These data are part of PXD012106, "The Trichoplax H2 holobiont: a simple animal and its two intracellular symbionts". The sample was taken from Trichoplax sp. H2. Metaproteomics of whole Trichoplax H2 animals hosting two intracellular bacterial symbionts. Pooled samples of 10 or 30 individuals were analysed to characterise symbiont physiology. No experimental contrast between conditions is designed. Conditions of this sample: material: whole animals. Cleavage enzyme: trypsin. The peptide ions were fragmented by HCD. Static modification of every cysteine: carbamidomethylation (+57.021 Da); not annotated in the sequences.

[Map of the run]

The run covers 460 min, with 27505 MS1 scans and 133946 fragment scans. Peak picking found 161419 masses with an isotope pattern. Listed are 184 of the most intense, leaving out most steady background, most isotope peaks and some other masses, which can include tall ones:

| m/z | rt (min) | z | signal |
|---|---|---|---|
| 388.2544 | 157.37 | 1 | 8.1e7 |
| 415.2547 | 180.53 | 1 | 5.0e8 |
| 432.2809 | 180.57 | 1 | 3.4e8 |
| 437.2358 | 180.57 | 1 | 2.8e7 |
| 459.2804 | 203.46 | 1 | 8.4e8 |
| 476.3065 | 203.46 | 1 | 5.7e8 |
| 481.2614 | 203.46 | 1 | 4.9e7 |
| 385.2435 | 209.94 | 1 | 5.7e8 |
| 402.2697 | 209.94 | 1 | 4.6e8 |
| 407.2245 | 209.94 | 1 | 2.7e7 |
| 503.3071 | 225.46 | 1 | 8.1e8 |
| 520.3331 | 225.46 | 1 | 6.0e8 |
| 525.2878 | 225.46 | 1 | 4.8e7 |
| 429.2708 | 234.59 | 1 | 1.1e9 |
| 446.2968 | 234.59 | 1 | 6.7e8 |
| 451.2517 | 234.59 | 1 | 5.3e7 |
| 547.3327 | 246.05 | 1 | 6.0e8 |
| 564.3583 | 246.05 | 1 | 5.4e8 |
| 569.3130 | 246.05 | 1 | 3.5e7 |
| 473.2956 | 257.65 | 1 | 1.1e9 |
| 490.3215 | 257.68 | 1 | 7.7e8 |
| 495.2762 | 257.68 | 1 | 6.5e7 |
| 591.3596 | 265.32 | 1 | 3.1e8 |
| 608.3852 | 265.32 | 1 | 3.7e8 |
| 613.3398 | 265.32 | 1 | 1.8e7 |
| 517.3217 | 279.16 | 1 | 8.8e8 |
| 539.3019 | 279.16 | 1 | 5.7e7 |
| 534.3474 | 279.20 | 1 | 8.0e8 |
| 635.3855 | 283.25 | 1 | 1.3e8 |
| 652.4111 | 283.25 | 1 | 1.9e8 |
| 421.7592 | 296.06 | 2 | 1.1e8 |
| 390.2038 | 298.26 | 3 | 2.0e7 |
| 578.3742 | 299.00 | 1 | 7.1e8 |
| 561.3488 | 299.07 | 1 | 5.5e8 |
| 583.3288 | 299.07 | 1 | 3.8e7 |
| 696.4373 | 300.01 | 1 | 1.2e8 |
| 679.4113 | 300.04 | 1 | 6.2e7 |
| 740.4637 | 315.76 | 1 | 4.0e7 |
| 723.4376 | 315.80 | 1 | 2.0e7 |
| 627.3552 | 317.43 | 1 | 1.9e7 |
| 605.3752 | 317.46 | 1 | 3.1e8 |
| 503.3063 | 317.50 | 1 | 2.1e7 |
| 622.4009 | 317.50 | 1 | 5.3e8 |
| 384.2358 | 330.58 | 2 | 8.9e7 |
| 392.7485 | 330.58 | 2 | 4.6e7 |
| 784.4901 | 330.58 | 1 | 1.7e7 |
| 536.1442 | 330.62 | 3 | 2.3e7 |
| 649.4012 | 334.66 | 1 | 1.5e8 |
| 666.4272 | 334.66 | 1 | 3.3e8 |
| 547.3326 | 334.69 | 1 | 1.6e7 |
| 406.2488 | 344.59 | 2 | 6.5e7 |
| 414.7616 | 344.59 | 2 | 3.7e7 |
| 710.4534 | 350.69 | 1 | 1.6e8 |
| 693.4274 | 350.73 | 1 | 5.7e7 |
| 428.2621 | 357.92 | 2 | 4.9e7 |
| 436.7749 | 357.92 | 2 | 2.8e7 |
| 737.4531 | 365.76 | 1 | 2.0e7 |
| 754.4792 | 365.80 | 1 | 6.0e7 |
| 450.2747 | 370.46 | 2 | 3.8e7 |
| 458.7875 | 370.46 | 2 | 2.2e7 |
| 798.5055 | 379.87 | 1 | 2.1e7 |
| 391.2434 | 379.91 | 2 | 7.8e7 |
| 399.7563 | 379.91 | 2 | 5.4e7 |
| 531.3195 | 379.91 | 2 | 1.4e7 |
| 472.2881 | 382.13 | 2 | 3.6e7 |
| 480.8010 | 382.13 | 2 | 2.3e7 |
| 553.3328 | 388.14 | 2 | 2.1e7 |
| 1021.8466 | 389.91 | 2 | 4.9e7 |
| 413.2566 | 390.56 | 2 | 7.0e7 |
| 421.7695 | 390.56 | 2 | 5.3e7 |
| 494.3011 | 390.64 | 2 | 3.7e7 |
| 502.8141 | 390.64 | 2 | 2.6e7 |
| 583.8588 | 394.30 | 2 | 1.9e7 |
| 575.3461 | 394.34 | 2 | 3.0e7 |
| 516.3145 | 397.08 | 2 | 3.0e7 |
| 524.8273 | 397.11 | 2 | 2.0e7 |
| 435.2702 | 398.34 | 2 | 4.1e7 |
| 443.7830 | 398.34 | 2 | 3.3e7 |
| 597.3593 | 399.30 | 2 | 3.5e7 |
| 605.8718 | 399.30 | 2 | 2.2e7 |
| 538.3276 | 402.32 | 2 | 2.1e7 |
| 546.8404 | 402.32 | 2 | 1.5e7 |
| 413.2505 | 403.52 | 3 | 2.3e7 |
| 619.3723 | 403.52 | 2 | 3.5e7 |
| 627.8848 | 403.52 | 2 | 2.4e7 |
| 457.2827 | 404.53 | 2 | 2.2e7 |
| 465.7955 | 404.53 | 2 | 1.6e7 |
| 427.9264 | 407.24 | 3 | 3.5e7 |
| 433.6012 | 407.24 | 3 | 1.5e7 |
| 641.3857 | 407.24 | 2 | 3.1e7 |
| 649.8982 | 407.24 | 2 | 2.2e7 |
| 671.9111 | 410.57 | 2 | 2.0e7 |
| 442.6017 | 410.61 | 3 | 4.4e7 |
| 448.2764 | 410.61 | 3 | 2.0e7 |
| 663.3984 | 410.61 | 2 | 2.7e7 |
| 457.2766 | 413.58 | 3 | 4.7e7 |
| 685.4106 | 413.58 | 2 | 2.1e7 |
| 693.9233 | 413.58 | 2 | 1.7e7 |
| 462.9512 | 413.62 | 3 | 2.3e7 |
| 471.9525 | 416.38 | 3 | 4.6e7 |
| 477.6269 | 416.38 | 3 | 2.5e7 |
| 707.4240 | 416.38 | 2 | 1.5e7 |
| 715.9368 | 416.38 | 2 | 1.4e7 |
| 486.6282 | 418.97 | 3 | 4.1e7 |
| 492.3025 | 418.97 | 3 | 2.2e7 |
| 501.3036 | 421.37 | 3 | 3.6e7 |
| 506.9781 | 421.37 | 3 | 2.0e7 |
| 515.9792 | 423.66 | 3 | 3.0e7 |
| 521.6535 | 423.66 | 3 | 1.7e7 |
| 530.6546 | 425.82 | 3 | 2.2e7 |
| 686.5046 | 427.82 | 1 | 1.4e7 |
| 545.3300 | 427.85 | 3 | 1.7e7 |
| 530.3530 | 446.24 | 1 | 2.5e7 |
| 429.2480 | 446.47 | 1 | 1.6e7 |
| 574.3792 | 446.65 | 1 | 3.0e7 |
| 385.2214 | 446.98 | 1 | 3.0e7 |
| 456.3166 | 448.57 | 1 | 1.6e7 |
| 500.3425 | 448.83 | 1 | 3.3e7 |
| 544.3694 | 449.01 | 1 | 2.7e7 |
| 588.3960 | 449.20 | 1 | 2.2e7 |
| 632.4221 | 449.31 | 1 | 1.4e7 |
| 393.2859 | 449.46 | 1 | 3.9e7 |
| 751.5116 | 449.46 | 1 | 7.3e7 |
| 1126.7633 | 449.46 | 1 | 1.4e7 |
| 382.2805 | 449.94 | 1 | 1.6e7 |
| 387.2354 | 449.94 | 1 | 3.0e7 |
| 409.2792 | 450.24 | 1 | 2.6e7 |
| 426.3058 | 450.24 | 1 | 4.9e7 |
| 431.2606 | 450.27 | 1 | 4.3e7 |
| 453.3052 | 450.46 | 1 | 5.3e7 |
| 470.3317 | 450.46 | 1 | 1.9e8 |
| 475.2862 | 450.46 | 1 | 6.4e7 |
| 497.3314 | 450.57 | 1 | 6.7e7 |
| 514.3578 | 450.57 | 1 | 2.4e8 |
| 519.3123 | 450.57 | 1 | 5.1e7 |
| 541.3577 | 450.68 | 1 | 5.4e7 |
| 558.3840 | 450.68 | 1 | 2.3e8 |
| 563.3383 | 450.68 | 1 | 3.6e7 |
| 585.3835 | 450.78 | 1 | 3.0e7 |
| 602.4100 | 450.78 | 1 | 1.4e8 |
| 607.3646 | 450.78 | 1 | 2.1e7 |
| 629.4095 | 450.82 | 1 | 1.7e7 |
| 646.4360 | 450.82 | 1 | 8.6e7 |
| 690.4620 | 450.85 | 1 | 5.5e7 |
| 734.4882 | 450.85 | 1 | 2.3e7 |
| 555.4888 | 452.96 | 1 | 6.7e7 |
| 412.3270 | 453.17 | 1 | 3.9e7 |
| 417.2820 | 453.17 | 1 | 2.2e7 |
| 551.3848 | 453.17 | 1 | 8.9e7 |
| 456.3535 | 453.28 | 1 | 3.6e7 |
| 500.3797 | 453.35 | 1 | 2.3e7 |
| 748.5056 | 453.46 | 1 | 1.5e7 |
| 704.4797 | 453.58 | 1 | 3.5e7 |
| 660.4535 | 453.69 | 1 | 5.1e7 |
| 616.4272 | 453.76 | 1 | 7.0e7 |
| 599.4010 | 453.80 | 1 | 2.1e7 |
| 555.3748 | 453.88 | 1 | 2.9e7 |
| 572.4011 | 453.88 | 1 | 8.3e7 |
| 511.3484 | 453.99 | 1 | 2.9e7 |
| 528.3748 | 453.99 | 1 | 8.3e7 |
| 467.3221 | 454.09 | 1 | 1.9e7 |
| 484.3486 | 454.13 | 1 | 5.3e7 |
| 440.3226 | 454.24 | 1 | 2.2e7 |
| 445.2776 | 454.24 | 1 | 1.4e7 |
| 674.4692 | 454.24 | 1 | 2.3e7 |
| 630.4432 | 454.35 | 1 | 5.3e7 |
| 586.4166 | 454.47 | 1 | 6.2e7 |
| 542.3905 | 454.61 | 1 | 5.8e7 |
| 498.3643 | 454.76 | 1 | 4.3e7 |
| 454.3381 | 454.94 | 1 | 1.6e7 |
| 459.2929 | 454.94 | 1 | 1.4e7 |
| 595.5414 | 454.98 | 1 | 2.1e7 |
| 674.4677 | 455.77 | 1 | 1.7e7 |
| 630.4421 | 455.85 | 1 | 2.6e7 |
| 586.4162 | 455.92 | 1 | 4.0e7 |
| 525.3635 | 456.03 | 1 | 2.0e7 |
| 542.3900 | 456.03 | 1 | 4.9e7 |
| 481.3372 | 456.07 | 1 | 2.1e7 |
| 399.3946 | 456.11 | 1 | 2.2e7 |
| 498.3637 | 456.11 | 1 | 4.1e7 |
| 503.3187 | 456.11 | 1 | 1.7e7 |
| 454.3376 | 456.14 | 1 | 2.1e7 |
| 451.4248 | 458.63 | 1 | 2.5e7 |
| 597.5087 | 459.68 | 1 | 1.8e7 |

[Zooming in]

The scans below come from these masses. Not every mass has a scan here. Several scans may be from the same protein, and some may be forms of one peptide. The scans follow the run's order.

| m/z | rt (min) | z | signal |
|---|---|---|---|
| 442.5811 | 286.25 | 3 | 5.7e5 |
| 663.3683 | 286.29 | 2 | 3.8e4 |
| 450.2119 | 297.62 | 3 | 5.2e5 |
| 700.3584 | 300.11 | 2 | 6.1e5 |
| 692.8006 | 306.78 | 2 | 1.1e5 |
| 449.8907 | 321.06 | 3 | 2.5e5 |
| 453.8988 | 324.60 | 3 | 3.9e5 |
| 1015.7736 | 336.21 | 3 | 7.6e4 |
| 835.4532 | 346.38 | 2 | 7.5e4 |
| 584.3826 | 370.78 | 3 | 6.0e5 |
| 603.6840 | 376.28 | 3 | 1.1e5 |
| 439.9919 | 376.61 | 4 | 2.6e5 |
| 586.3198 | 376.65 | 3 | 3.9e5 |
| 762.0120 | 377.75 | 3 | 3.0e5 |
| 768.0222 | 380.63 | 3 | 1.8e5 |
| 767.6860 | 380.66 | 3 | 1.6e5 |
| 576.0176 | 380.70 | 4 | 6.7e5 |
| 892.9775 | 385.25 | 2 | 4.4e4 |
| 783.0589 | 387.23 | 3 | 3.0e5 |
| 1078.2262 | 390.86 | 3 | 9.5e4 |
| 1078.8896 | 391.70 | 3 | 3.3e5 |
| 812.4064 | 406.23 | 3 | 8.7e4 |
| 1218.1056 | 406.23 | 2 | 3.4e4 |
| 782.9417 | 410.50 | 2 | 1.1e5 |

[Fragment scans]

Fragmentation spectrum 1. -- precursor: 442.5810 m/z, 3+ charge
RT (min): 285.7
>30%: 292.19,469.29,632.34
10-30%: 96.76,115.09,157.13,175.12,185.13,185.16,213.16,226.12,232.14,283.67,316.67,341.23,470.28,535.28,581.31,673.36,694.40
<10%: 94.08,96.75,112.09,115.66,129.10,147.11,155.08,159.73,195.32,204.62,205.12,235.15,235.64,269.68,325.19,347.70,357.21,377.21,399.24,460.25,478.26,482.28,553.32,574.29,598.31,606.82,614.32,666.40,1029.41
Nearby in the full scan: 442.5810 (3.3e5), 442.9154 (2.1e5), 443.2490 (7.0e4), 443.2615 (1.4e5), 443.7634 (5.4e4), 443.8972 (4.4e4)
Rank 1: IARQPQPGTTTR, confident, 99%
Protein: K Homology domain-containing protein (TRIADDRAFT_64399, B3SCJ7, Trichoplax adhaerens)
Assignments: 112.09 = immonium R-NH3, 155.08 = int. PG, 157.13 = a2, 175.12 = y1, 185.13 = b2, 226.12 = int. QP, 235.15 = b4++, 283.67 = b5++, 316.67 = y6++, 341.23 = b3, 347.70 = b6++, 377.21 = y3, 460.25 = y4-H2O, 469.29 = b4, 478.26 = y4, 535.28 = y5, 598.31 = y11-NH3++, 606.82 = y11++, 614.32 = y6-H2O, 632.34 = y6, 666.40 = a6, 694.40 = b6

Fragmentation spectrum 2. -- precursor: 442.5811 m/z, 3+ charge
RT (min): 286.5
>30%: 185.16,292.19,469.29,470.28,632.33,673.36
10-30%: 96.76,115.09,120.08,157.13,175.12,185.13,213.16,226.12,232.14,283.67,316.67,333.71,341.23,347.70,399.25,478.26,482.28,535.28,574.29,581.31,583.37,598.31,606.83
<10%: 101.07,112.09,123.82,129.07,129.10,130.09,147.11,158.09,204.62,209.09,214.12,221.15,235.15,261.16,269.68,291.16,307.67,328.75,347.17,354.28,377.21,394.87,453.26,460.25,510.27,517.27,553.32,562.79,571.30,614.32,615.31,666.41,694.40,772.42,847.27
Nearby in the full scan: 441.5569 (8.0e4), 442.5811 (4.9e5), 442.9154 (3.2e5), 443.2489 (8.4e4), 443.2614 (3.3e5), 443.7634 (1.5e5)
The same precursor as scan 1. Recurring here: that scan's b6++, y1, y3, y4, y5, y6, y6++ and y11++.
Rank 1: IARQPQPGTTTR, confident, 99%
Protein: K Homology domain-containing protein (TRIADDRAFT_64399, B3SCJ7, Trichoplax adhaerens)
Assignments: 101.07 = immonium Q, 112.09 = immonium R-NH3, 157.13 = a2, 158.09 = y1-NH3, 175.12 = y1, 185.13 = b2, 226.12 = int. QP, 235.15 = b4++, 283.67 = b5++, 307.67 = y6-H2O++, 316.67 = y6++, 341.23 = b3, 347.70 = b6++, 377.21 = y3, 453.26 = int. ARQP, 460.25 = y4-H2O, 469.29 = b4, 478.26 = y4, 510.27 = int. RQPQ, 517.27 = y5-H2O, 535.28 = y5, 562.79 = y10-NH3++, 571.30 = y10++, 598.31 = y11-NH3++, 606.83 = y11++, 614.32 = y6-H2O, 615.31 = y6-NH3, 632.33 = y6, 666.41 = a6, 694.40 = b6

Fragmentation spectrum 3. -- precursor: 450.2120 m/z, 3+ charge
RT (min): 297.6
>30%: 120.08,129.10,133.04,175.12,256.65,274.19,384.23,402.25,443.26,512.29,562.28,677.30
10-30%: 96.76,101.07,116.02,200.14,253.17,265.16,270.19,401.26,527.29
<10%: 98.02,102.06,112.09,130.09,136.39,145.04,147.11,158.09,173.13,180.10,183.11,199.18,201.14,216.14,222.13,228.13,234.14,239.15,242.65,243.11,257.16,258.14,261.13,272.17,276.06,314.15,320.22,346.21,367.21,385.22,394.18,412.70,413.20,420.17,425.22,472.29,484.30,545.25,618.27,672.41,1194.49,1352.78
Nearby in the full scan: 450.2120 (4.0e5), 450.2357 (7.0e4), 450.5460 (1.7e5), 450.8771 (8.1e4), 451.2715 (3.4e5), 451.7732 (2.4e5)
Rank 1: IRNQCDCQVR, confident, 99%
Protein: K Homology domain-containing protein (TRIADDRAFT_64399, B3SCJ7, Trichoplax adhaerens)
Assignments: 101.07 = immonium Q, 112.09 = immonium R-NH3, 133.04 = immonium C(cam), 158.09 = y1-NH3, 175.12 = y1, 200.14 = int. QV-CO, 228.13 = int. QV, 243.11 = int. NQ, 253.17 = b2-NH3, 256.65 = b4++, 257.16 = y2-NH3, 270.19 = b2, 274.19 = y2, 276.06 = int. CD, 367.21 = b3-NH3, 384.23 = b3, 385.22 = y3-NH3, 394.18 = b6++, 402.25 = y3, 484.30 = a4, 512.29 = b4, 545.25 = y4-NH3, 562.28 = y4, 618.27 = y9++, 677.30 = y5

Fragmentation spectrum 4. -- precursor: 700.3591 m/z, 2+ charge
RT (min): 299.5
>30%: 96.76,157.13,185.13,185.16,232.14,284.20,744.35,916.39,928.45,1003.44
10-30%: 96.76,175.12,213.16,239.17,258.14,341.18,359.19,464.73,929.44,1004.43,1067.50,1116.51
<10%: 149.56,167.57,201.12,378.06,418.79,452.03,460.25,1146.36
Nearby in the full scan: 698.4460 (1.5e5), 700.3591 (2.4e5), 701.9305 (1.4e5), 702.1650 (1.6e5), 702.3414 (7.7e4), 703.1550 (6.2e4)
Rank 1: AIVISGDPEEVDR, confident, 99%
Protein: K Homology domain-containing protein (TRIADDRAFT_64399, B3SCJ7, Trichoplax adhaerens)
Assignments: 157.13 = a2, 175.12 = y1, 185.13 = b2, 185.16 = int. IV-CO, 201.12 = int. IS, 213.16 = int. IV, 258.14 = int. ISG, 284.20 = b3, 744.35 = y6, 916.39 = y8, 1116.51 = y10

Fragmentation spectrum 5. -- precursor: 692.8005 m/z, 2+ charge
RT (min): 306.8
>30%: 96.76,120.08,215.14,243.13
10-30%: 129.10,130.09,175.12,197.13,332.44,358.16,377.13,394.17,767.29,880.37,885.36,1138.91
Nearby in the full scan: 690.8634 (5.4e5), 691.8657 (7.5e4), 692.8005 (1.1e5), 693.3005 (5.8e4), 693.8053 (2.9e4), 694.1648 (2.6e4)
Rank 1: IEDFIDEESCK, confident, 99%
Protein: K Homology domain-containing protein (TRIADDRAFT_64399, B3SCJ7, Trichoplax adhaerens)
Assignments: 120.08 = immonium F, 129.10 = y1-H2O, 130.09 = y1-NH3, 215.14 = a2, 243.13 = b2, 358.16 = b3, 394.17 = y3, 767.29 = y6, 880.37 = y7

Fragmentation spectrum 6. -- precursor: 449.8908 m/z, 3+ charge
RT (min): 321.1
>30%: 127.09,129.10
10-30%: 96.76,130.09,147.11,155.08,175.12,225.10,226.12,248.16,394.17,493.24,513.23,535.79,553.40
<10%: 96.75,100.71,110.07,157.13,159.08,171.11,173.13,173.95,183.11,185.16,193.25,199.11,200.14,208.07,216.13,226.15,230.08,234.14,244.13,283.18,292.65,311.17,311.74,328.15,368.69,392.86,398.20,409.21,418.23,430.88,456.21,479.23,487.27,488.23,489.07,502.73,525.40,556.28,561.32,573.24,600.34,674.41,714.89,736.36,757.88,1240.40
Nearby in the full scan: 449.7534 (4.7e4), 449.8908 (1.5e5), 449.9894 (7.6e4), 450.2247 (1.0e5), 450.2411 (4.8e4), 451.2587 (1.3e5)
Rank 1: GPKDDVDKVCSK, confident, 99%
Protein: K Homology domain-containing protein (TRIADDRAFT_26766, B3S083, Trichoplax adhaerens)
Assignments: 127.09 = a2, 129.10 = y1-H2O, 130.09 = y1-NH3, 147.11 = y1, 155.08 = b2, 216.13 = y2-H2O, 234.14 = y2, 283.18 = b3, 311.17 = y5++, 368.69 = y6++, 394.17 = y3, 398.20 = b4, 409.21 = y7-H2O++, 430.88 = y11+++, 456.21 = int. PKDD, 493.24 = y4, 513.23 = b5, 736.36 = y6

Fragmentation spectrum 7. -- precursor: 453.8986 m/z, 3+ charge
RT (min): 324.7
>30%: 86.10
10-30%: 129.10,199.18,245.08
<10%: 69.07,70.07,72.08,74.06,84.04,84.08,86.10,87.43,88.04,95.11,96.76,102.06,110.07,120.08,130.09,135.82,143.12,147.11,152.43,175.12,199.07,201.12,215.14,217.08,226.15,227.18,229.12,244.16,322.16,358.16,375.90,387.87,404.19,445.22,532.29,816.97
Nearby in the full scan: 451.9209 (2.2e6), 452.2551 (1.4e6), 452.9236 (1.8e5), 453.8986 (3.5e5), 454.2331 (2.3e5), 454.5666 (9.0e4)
Rank 1: LIDEIDEKCPK, leaning, 80% / LLDEIDEKCPK, doubtful, 15%
These differ only by I and L, which have the same mass.
Protein: Cytochrome P450 (TRIADDRAFT_54379, B3RRV3, Trichoplax adhaerens)
Assignments under the best match: 70.07 = immonium P, 74.06 = y1++, 84.04 = immonium E-H2O, 84.08 = immonium K-NH3, 86.10 = immonium L/I, 88.04 = immonium D, 102.06 = immonium E, 129.10 = y1-H2O, 130.09 = y1-NH3, 147.11 = y1, 199.18 = a2, 201.12 = int. ID-CO, 217.08 = int. DE-CO, 226.15 = y2-H2O, 227.18 = b2, 229.12 = int. ID, 244.16 = y2, 245.08 = int. DE, 322.16 = y5-H2O++, 358.16 = int. IDE, 404.19 = y3, 445.22 = y7++, 532.29 = y4

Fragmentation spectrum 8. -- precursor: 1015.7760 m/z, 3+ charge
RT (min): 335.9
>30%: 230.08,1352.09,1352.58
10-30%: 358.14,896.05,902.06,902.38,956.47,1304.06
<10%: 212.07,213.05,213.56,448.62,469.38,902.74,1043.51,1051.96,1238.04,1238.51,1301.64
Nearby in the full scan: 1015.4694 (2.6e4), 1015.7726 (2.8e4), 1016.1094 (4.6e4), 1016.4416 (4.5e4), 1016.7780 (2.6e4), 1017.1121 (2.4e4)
Rank 1: DNIPMEEDDEVAEKEEESPENELQAR, tentative, 60%
Protein: Expressed protein (TRIADDRAFT_55945, B3RTJ3, Trichoplax adhaerens), if the peptide is right
Assignments: 212.07 = b2-H2O, 213.05 = b2-NH3, 230.08 = b2, 358.14 = int. PME, 956.47 = y8, 1043.51 = y9, 1238.04 = y21++, 1352.09 = y23++, 1352.58 = y23++ isotope

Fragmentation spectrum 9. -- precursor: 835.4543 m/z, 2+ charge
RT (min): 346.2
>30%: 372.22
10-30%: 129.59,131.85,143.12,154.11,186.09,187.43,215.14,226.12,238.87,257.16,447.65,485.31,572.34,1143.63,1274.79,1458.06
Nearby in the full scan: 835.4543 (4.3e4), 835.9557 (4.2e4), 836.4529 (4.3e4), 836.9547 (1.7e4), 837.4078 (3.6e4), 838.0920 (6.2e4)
Rank 1: ELANVEEITVSIPQK, fairly confident, 90%
Protein: K Homology domain-containing protein (TRIADDRAFT_26766, B3S083, Trichoplax adhaerens)
Assignments: 186.09 = int. AN, 215.14 = a2, 226.12 = int. PQ, 372.22 = y3, 485.31 = y4, 572.34 = y5, 1143.63 = y10

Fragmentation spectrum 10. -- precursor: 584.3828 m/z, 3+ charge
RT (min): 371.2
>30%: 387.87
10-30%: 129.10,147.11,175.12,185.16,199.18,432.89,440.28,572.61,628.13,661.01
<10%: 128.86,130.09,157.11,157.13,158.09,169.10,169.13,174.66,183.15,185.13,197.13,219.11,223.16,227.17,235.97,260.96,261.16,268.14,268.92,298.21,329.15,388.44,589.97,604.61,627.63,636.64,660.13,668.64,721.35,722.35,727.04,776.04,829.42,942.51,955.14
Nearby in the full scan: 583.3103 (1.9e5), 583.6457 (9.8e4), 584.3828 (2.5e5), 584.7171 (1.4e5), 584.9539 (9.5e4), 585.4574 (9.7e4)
Rank 1: no peptide assigned

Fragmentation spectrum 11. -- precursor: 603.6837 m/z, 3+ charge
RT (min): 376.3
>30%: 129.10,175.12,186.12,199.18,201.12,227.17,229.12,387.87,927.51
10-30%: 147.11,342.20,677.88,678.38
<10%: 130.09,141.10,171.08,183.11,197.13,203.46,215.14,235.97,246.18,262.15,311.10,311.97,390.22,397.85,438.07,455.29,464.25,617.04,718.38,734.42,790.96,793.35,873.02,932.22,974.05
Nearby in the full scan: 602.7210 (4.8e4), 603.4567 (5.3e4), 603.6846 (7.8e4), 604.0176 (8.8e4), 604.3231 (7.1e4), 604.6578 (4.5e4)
Rank 1: DLIILEGKPEEVQVVK, fairly confident, 90%
Protein: K Homology domain-containing protein (TRIADDRAFT_26766, B3S083, Trichoplax adhaerens)
Assignments: 129.10 = y1-H2O, 130.09 = y1-NH3, 147.11 = y1, 186.12 = int. GK, 199.18 = int. LI-CO, 201.12 = a2, 227.17 = int. LI, 229.12 = b2, 246.18 = y2, 342.20 = b3, 455.29 = b4, 677.88 = y12++, 678.38 = y12++ isotope, 734.42 = y13++, 790.96 = y14++, 927.51 = y8

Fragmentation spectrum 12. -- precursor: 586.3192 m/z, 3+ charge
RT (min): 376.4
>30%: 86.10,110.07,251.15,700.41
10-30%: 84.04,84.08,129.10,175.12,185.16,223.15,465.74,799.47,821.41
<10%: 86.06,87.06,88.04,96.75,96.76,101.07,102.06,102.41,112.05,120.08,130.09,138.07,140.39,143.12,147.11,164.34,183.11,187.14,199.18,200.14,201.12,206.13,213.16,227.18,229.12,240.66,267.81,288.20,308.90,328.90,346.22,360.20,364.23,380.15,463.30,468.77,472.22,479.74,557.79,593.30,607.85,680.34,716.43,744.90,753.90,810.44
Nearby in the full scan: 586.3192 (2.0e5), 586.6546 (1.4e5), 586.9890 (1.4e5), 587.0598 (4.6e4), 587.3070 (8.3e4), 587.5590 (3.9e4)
Rank 1: HLLVENDHVGAVIGQR, confident, 99%
Protein: K Homology domain-containing protein (TRIADDRAFT_64399, B3SCJ7, Trichoplax adhaerens)
Assignments: 84.04 = immonium E-H2O, 86.10 = immonium L/I, 87.06 = immonium N, 88.04 = immonium D, 101.07 = immonium Q, 102.06 = immonium E, 110.07 = immonium H, 175.12 = y1, 185.16 = int. LV-CO, 199.18 = int. LL-CO, 201.12 = int. VE-CO, 213.16 = int. LV, 223.15 = a2, 227.18 = int. LL, 229.12 = int. VE, 251.15 = b2, 346.22 = b3-H2O, 360.20 = y3, 364.23 = b3, 463.30 = b4, 468.77 = y9++, 479.74 = b8++, 557.79 = b10++, 593.30 = b11++, 700.41 = y7, 744.90 = y14-H2O++, 753.90 = y14++, 799.47 = y8, 810.44 = y15++, 821.41 = b7

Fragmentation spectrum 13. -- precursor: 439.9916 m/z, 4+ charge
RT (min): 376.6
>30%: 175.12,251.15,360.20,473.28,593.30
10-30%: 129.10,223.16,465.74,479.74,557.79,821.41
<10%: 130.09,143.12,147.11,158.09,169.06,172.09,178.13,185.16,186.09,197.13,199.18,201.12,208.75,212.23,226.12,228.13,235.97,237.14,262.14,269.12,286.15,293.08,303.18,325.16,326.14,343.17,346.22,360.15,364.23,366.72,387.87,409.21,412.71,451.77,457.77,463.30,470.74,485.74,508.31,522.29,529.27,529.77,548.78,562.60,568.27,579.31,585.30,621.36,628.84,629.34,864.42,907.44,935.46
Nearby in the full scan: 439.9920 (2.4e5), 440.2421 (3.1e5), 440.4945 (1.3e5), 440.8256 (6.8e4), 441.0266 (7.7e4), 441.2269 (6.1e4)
The same neutral mass as scan 12, at another charge and at about the same time. Recurring here: scan 12's b3, b4, b7, b8++, b10++, b11++, y1 and y3.
Rank 1: HLLVENDHVGAVIGQR, confident, 99%
Protein: K Homology domain-containing protein (TRIADDRAFT_64399, B3SCJ7, Trichoplax adhaerens)
Assignments: 158.09 = y1-NH3, 172.09 = y3-NH3++, 175.12 = y1, 186.09 = int. GQ, 223.16 = a2, 228.13 = int. VGA, 237.14 = y4++, 251.15 = b2, 286.15 = y2-NH3, 303.18 = y2, 343.17 = y3-NH3, 346.22 = b3-H2O, 360.20 = y3, 364.23 = b3, 463.30 = b4, 470.74 = b8-H2O++, 473.28 = y4, 479.74 = b8++, 529.27 = b9++, 529.77 = b9++ isotope, 548.78 = b10-H2O++, 557.79 = b10++, 593.30 = b11++, 821.41 = b7

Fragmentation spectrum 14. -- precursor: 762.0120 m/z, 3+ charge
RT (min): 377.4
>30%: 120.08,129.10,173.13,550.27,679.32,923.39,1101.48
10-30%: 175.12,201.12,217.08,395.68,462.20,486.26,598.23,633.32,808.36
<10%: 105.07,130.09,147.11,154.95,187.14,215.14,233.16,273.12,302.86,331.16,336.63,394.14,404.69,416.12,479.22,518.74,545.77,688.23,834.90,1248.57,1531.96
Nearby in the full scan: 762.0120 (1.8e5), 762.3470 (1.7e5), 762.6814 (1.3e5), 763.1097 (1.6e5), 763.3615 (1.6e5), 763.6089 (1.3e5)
Rank 1: [-17.0265]-QSGCSIKIEDFIDEESCKR, confident, 99%
Protein: K Homology domain-containing protein (TRIADDRAFT_64399, B3SCJ7, Trichoplax adhaerens)
Assignments: 120.08 = immonium F, 173.13 = int. SI-CO, 175.12 = y1, 201.12 = int. SI, 217.08 = int. ES, 331.16 = y5-H2O++, 395.68 = y6-H2O++, 404.69 = y6++, 416.12 = b4, 462.20 = y7++, 486.26 = int. KIED, 518.74 = y8++, 550.27 = y4, 598.23 = b6-H2O, 679.32 = y5, 808.36 = y6, 834.90 = y13++, 923.39 = y7, 1101.48 = b10

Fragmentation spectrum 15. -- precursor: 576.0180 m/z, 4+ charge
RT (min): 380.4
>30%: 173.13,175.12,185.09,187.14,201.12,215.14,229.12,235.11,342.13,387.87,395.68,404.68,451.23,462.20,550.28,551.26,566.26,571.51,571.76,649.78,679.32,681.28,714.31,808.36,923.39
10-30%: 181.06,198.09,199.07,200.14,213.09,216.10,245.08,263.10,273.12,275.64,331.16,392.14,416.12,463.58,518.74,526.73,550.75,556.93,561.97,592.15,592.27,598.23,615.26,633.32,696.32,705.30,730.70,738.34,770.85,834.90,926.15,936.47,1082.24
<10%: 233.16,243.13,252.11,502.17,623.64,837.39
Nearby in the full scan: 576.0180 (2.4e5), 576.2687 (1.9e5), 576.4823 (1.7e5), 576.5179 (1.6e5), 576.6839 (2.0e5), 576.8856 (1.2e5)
Relative to scan 14, this peptide measures about 17.03 Da heavier. Recurring here: scan 14's y4, y5, y6, y6++, y7, y7++, y8++ and y13++.
Rank 1: QSGCSIKIEDFIDEESCKR, confident, 99%
Protein: K Homology domain-containing protein (TRIADDRAFT_64399, B3SCJ7, Trichoplax adhaerens)
Assignments: 173.13 = int. SI-CO, 175.12 = y1, 198.09 = b2-H2O, 199.07 = b2-NH3, 201.12 = int. SI, 215.14 = int. IE-CO, 216.10 = b2, 229.12 = int. ID, 235.11 = int. DF-CO, 243.13 = int. IE, 245.08 = int. ED, 263.10 = int. DF, 273.12 = b3, 275.64 = y4++, 331.16 = y5-H2O++, 392.14 = int. EDF, 395.68 = y6-H2O++, 404.68 = y6++, 416.12 = b4-NH3, 462.20 = y7++, 502.17 = b5-H2O, 518.74 = y8++, 550.28 = y4, 550.75 = b10-H2O++, 556.93 = y13+++, 571.51 = prec-H2O++++, 571.76 = prec-NH3++++, 592.27 = y9++, 615.26 = b6-H2O, 623.64 = y15+++, 649.78 = y10++, 679.32 = y5, 705.30 = y11-H2O++, 714.31 = y11++, 738.34 = b13-H2O++, 770.85 = y12++, 808.36 = y6, 834.90 = y13++, 923.39 = y7

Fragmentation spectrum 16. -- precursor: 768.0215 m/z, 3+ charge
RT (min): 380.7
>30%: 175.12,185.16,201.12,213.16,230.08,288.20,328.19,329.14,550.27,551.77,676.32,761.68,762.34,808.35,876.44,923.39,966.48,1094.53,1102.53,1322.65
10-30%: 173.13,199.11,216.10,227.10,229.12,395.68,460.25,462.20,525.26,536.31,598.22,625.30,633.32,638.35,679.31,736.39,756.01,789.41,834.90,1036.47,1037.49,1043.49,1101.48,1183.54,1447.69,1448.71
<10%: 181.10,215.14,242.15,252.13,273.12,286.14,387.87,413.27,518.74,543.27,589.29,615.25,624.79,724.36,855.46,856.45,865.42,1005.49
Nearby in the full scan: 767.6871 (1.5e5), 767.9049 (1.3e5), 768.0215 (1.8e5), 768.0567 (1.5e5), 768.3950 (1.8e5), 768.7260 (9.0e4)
Rank 1: QSGCSIKIEDFIDEESCKR selected as M+1, confident, 99%
Protein: K Homology domain-containing protein (TRIADDRAFT_64399, B3SCJ7, Trichoplax adhaerens)
Assignments: 175.12 = y1, 216.10 = b2, 273.12 = b3, 395.68 = y6-H2O++, 462.20 = y7++, 518.74 = y8++, 550.27 = y4, 615.25 = b6-H2O, 679.31 = y5, 761.68 = prec-H2O+++, 762.34 = y12-NH3++, 808.35 = y6, 834.90 = y13++, 923.39 = y7, 1036.47 = y8, 1043.49 = y17++, 1101.48 = b10-NH3, 1183.54 = y9

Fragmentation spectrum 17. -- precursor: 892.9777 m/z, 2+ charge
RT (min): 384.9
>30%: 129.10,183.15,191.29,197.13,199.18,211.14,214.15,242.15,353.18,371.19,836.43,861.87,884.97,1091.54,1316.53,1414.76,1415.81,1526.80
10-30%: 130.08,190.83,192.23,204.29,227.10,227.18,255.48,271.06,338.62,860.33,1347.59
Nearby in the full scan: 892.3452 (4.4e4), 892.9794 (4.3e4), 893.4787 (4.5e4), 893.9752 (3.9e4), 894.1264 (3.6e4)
Rank 1: QIEPIIIDACDTLVGK, tentative, 60%
Protein: Cytochrome P450 (TRIADDRAFT_54379, B3RRV3, Trichoplax adhaerens), if the peptide is right
Assignments: 129.10 = y1-H2O, 130.08 = y1-NH3, 214.15 = a2, 242.15 = b2, 353.18 = b3-H2O, 371.19 = b3, 1091.54 = y10, 1414.76 = y13, 1526.80 = y14-NH3

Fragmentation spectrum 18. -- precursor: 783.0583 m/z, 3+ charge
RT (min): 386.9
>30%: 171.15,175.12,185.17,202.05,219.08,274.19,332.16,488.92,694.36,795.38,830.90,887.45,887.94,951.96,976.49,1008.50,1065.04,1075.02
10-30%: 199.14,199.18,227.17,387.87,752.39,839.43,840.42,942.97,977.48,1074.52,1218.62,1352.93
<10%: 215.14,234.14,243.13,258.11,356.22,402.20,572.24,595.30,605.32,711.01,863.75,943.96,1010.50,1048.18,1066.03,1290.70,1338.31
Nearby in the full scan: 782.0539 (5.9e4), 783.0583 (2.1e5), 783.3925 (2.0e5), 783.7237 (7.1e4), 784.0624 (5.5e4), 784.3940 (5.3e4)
Rank 1: AM[+15.9949]LLEIANEQELHSFTTEVR, confident, 99%
Protein: K Homology domain-containing protein (TRIADDRAFT_26766, B3S083, Trichoplax adhaerens)
Assignments: 175.12 = y1, 199.18 = int. LL-CO, 215.14 = int. LE-CO, 219.08 = b2, 227.17 = int. LL, 243.13 = int. LE, 258.11 = int. EQ, 274.19 = y2, 332.16 = b3, 356.22 = int. LLE, 605.32 = y5, 752.39 = y6, 795.38 = y13++, 830.90 = y14++, 839.43 = y7, 951.96 = y16++, 976.49 = y8, 1008.50 = y17++, 1065.04 = y18++, 1218.62 = y10

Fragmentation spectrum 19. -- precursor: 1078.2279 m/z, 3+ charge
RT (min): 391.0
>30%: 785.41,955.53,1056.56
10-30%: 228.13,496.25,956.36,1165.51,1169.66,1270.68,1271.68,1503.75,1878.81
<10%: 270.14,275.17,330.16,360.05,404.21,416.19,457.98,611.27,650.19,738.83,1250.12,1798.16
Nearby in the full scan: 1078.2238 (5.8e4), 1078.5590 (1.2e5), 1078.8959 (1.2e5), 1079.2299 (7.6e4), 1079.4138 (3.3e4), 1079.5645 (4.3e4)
Rank 1: NLPNGGAVDDNDPIKTDIITITGLPANVEGAK, fairly confident, 90%
Protein: K Homology domain-containing protein (TRIADDRAFT_26766, B3S083, Trichoplax adhaerens)
Assignments: 228.13 = b2, 275.17 = y3, 330.16 = int. TDI, 404.21 = y4, 496.25 = b5, 785.41 = y8, 955.53 = y10, 1056.56 = y11, 1169.66 = y12, 1270.68 = y13

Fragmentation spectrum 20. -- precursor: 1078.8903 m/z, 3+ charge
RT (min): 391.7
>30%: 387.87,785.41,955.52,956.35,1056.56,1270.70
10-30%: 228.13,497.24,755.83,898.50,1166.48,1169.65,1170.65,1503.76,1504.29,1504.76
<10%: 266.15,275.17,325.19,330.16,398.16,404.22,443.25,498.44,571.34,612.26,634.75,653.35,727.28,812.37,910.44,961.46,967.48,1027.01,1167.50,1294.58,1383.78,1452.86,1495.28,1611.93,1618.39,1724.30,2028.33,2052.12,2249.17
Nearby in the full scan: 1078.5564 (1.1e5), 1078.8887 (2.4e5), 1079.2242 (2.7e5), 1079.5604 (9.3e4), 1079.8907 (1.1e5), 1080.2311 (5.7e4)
Rank 1: NLPN[+0.9840]GGAVDDNDPIKTDIITITGLPANVEGAK selected as M+1, fairly confident, 85%
Protein: K Homology domain-containing protein (TRIADDRAFT_26766, B3S083, Trichoplax adhaerens)
Assignments: 228.13 = b2, 275.17 = y3, 325.19 = b3, 330.16 = int. TDI, 398.16 = int. PN[+0.9840]GGA, 404.22 = y4, 443.25 = int. TDII, 497.24 = b5, 785.41 = y8, 898.50 = y9, 955.52 = y10, 1056.56 = y11, 1169.65 = y12, 1170.65 = y12 isotope, 1270.70 = y13, 1383.78 = y14, 1503.76 = y30++

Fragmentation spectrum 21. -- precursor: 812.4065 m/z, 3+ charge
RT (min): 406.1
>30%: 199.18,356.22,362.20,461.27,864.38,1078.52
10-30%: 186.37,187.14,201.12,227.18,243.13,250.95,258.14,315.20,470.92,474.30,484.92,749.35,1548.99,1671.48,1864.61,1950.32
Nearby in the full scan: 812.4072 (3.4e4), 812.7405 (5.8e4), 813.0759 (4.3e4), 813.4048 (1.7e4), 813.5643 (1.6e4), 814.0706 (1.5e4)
Rank 1: LLEIVDEIDSMVTIDCQVSQK, fairly confident, 90%
Protein: K Homology domain-containing protein (TRIADDRAFT_26766, B3S083, Trichoplax adhaerens)
Assignments: 199.18 = a2, 201.12 = int. VT, 227.18 = b2, 243.13 = int. LE, 258.14 = y2-NH3, 356.22 = b3, 362.20 = y3, 461.27 = y4, 749.35 = y6, 864.38 = y7, 1078.52 = y9

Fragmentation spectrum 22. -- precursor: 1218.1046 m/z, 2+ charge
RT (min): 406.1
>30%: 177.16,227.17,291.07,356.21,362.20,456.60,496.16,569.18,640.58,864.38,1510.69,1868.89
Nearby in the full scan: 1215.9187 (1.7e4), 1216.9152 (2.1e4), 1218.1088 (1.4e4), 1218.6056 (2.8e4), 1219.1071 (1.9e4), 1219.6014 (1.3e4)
The same neutral mass as scan 21, in a different charge state and at about the same time. Shared peaks include that scan's b2, y3 and y7.
Rank 1: LLEIVDEIDSMVTIDCQVSQK, tentative, 60%
Protein: K Homology domain-containing protein (TRIADDRAFT_26766, B3S083, Trichoplax adhaerens), if the peptide is right
Assignments: 227.17 = b2, 362.20 = y3, 864.38 = y7, 1510.69 = y13

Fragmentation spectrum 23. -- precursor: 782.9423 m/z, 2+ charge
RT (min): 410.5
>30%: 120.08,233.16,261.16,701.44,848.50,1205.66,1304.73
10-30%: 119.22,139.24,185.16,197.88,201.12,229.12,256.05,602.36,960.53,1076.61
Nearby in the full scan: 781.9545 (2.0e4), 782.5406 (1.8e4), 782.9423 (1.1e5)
Rank 1: FLVEDLFVSGLIGR, fairly confident, 90%
Protein: K Homology domain-containing protein (TRIADDRAFT_64399, B3SCJ7, Trichoplax adhaerens)
Assignments: 120.08 = immonium F, 201.12 = int. VE-CO, 229.12 = int. VE, 233.16 = a2, 261.16 = b2, 602.36 = y6, 701.44 = y7, 848.50 = y8, 1076.61 = y10, 1205.66 = y11, 1304.73 = y12

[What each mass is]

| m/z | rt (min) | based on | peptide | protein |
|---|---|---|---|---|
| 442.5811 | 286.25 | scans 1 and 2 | IARQPQPGTTTR | K Homology domain-containing protein (B3SCJ7) |
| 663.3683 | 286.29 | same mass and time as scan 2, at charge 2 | IARQPQPGTTTR | K Homology domain-containing protein (B3SCJ7) |
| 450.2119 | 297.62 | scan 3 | IRNQCDCQVR | K Homology domain-containing protein (B3SCJ7) |
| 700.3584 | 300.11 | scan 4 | AIVISGDPEEVDR | K Homology domain-containing protein (B3SCJ7) |
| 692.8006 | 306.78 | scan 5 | IEDFIDEESCK | K Homology domain-containing protein (B3SCJ7) |
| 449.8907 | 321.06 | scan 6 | GPKDDVDKVCSK | K Homology domain-containing protein (B3S083) |
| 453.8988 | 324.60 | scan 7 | LIDEIDEKCPK (I or L uncertain) | Cytochrome P450 (B3RRV3) |
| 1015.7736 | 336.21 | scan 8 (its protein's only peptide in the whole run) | DNIPMEEDDEVAEKEEESPENELQAR (uncertain) | Expressed protein (B3RTJ3), if the peptide is right (rests on one peptide) |
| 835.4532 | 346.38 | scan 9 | ELANVEEITVSIPQK | K Homology domain-containing protein (B3S083) |
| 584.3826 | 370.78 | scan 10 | unlabelled | - |
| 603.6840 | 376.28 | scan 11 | DLIILEGKPEEVQVVK | K Homology domain-containing protein (B3S083) |
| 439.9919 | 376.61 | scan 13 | HLLVENDHVGAVIGQR | K Homology domain-containing protein (B3SCJ7) |
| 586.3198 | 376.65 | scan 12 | HLLVENDHVGAVIGQR | K Homology domain-containing protein (B3SCJ7) |
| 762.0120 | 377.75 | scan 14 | [-17.0265]-QSGCSIKIEDFIDEESCKR | K Homology domain-containing protein (B3SCJ7) |
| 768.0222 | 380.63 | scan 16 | QSGCSIKIEDFIDEESCKR selected as M+1 | K Homology domain-containing protein (B3SCJ7) |
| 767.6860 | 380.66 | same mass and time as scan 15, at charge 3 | QSGCSIKIEDFIDEESCKR | K Homology domain-containing protein (B3SCJ7) |
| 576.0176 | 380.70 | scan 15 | QSGCSIKIEDFIDEESCKR | K Homology domain-containing protein (B3SCJ7) |
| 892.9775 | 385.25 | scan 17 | QIEPIIIDACDTLVGK (uncertain) | Cytochrome P450 (B3RRV3), if the peptide is right |
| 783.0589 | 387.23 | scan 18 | AM[+15.9949]LLEIANEQELHSFTTEVR | K Homology domain-containing protein (B3S083) |
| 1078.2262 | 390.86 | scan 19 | NLPNGGAVDDNDPIKTDIITITGLPANVEGAK | K Homology domain-containing protein (B3S083) |
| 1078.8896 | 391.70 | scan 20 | NLPN[+0.9840]GGAVDDNDPIKTDIITITGLPANVEGAK selected as M+1 | K Homology domain-containing protein (B3S083) |
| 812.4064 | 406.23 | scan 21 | LLEIVDEIDSMVTIDCQVSQK | K Homology domain-containing protein (B3S083) |
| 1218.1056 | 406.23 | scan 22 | LLEIVDEIDSMVTIDCQVSQK (uncertain) | K Homology domain-containing protein (B3S083), if the peptide is right |
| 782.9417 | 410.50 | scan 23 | FLVEDLFVSGLIGR | K Homology domain-containing protein (B3SCJ7) |

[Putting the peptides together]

- Scans 1, 2, 3, 4, 5, 12, 13, 14, 15, 16 and 23: 7 peptides of K Homology domain-containing protein (TRIADDRAFT_64399, B3SCJ7, Trichoplax adhaerens). These scans cover residues 76-89, 100-118, 158-173 and 180-214 of its 229 residues.
- Scans 6, 9, 11, 18, 19, 20 and 21: 6 peptides of K Homology domain-containing protein (TRIADDRAFT_26766, B3S083, Trichoplax adhaerens). These scans cover residues 382-397, 533-544, 624-638, 689-708, 837-857 and 893-924 of its 1244 residues. Scan 22 may belong here too.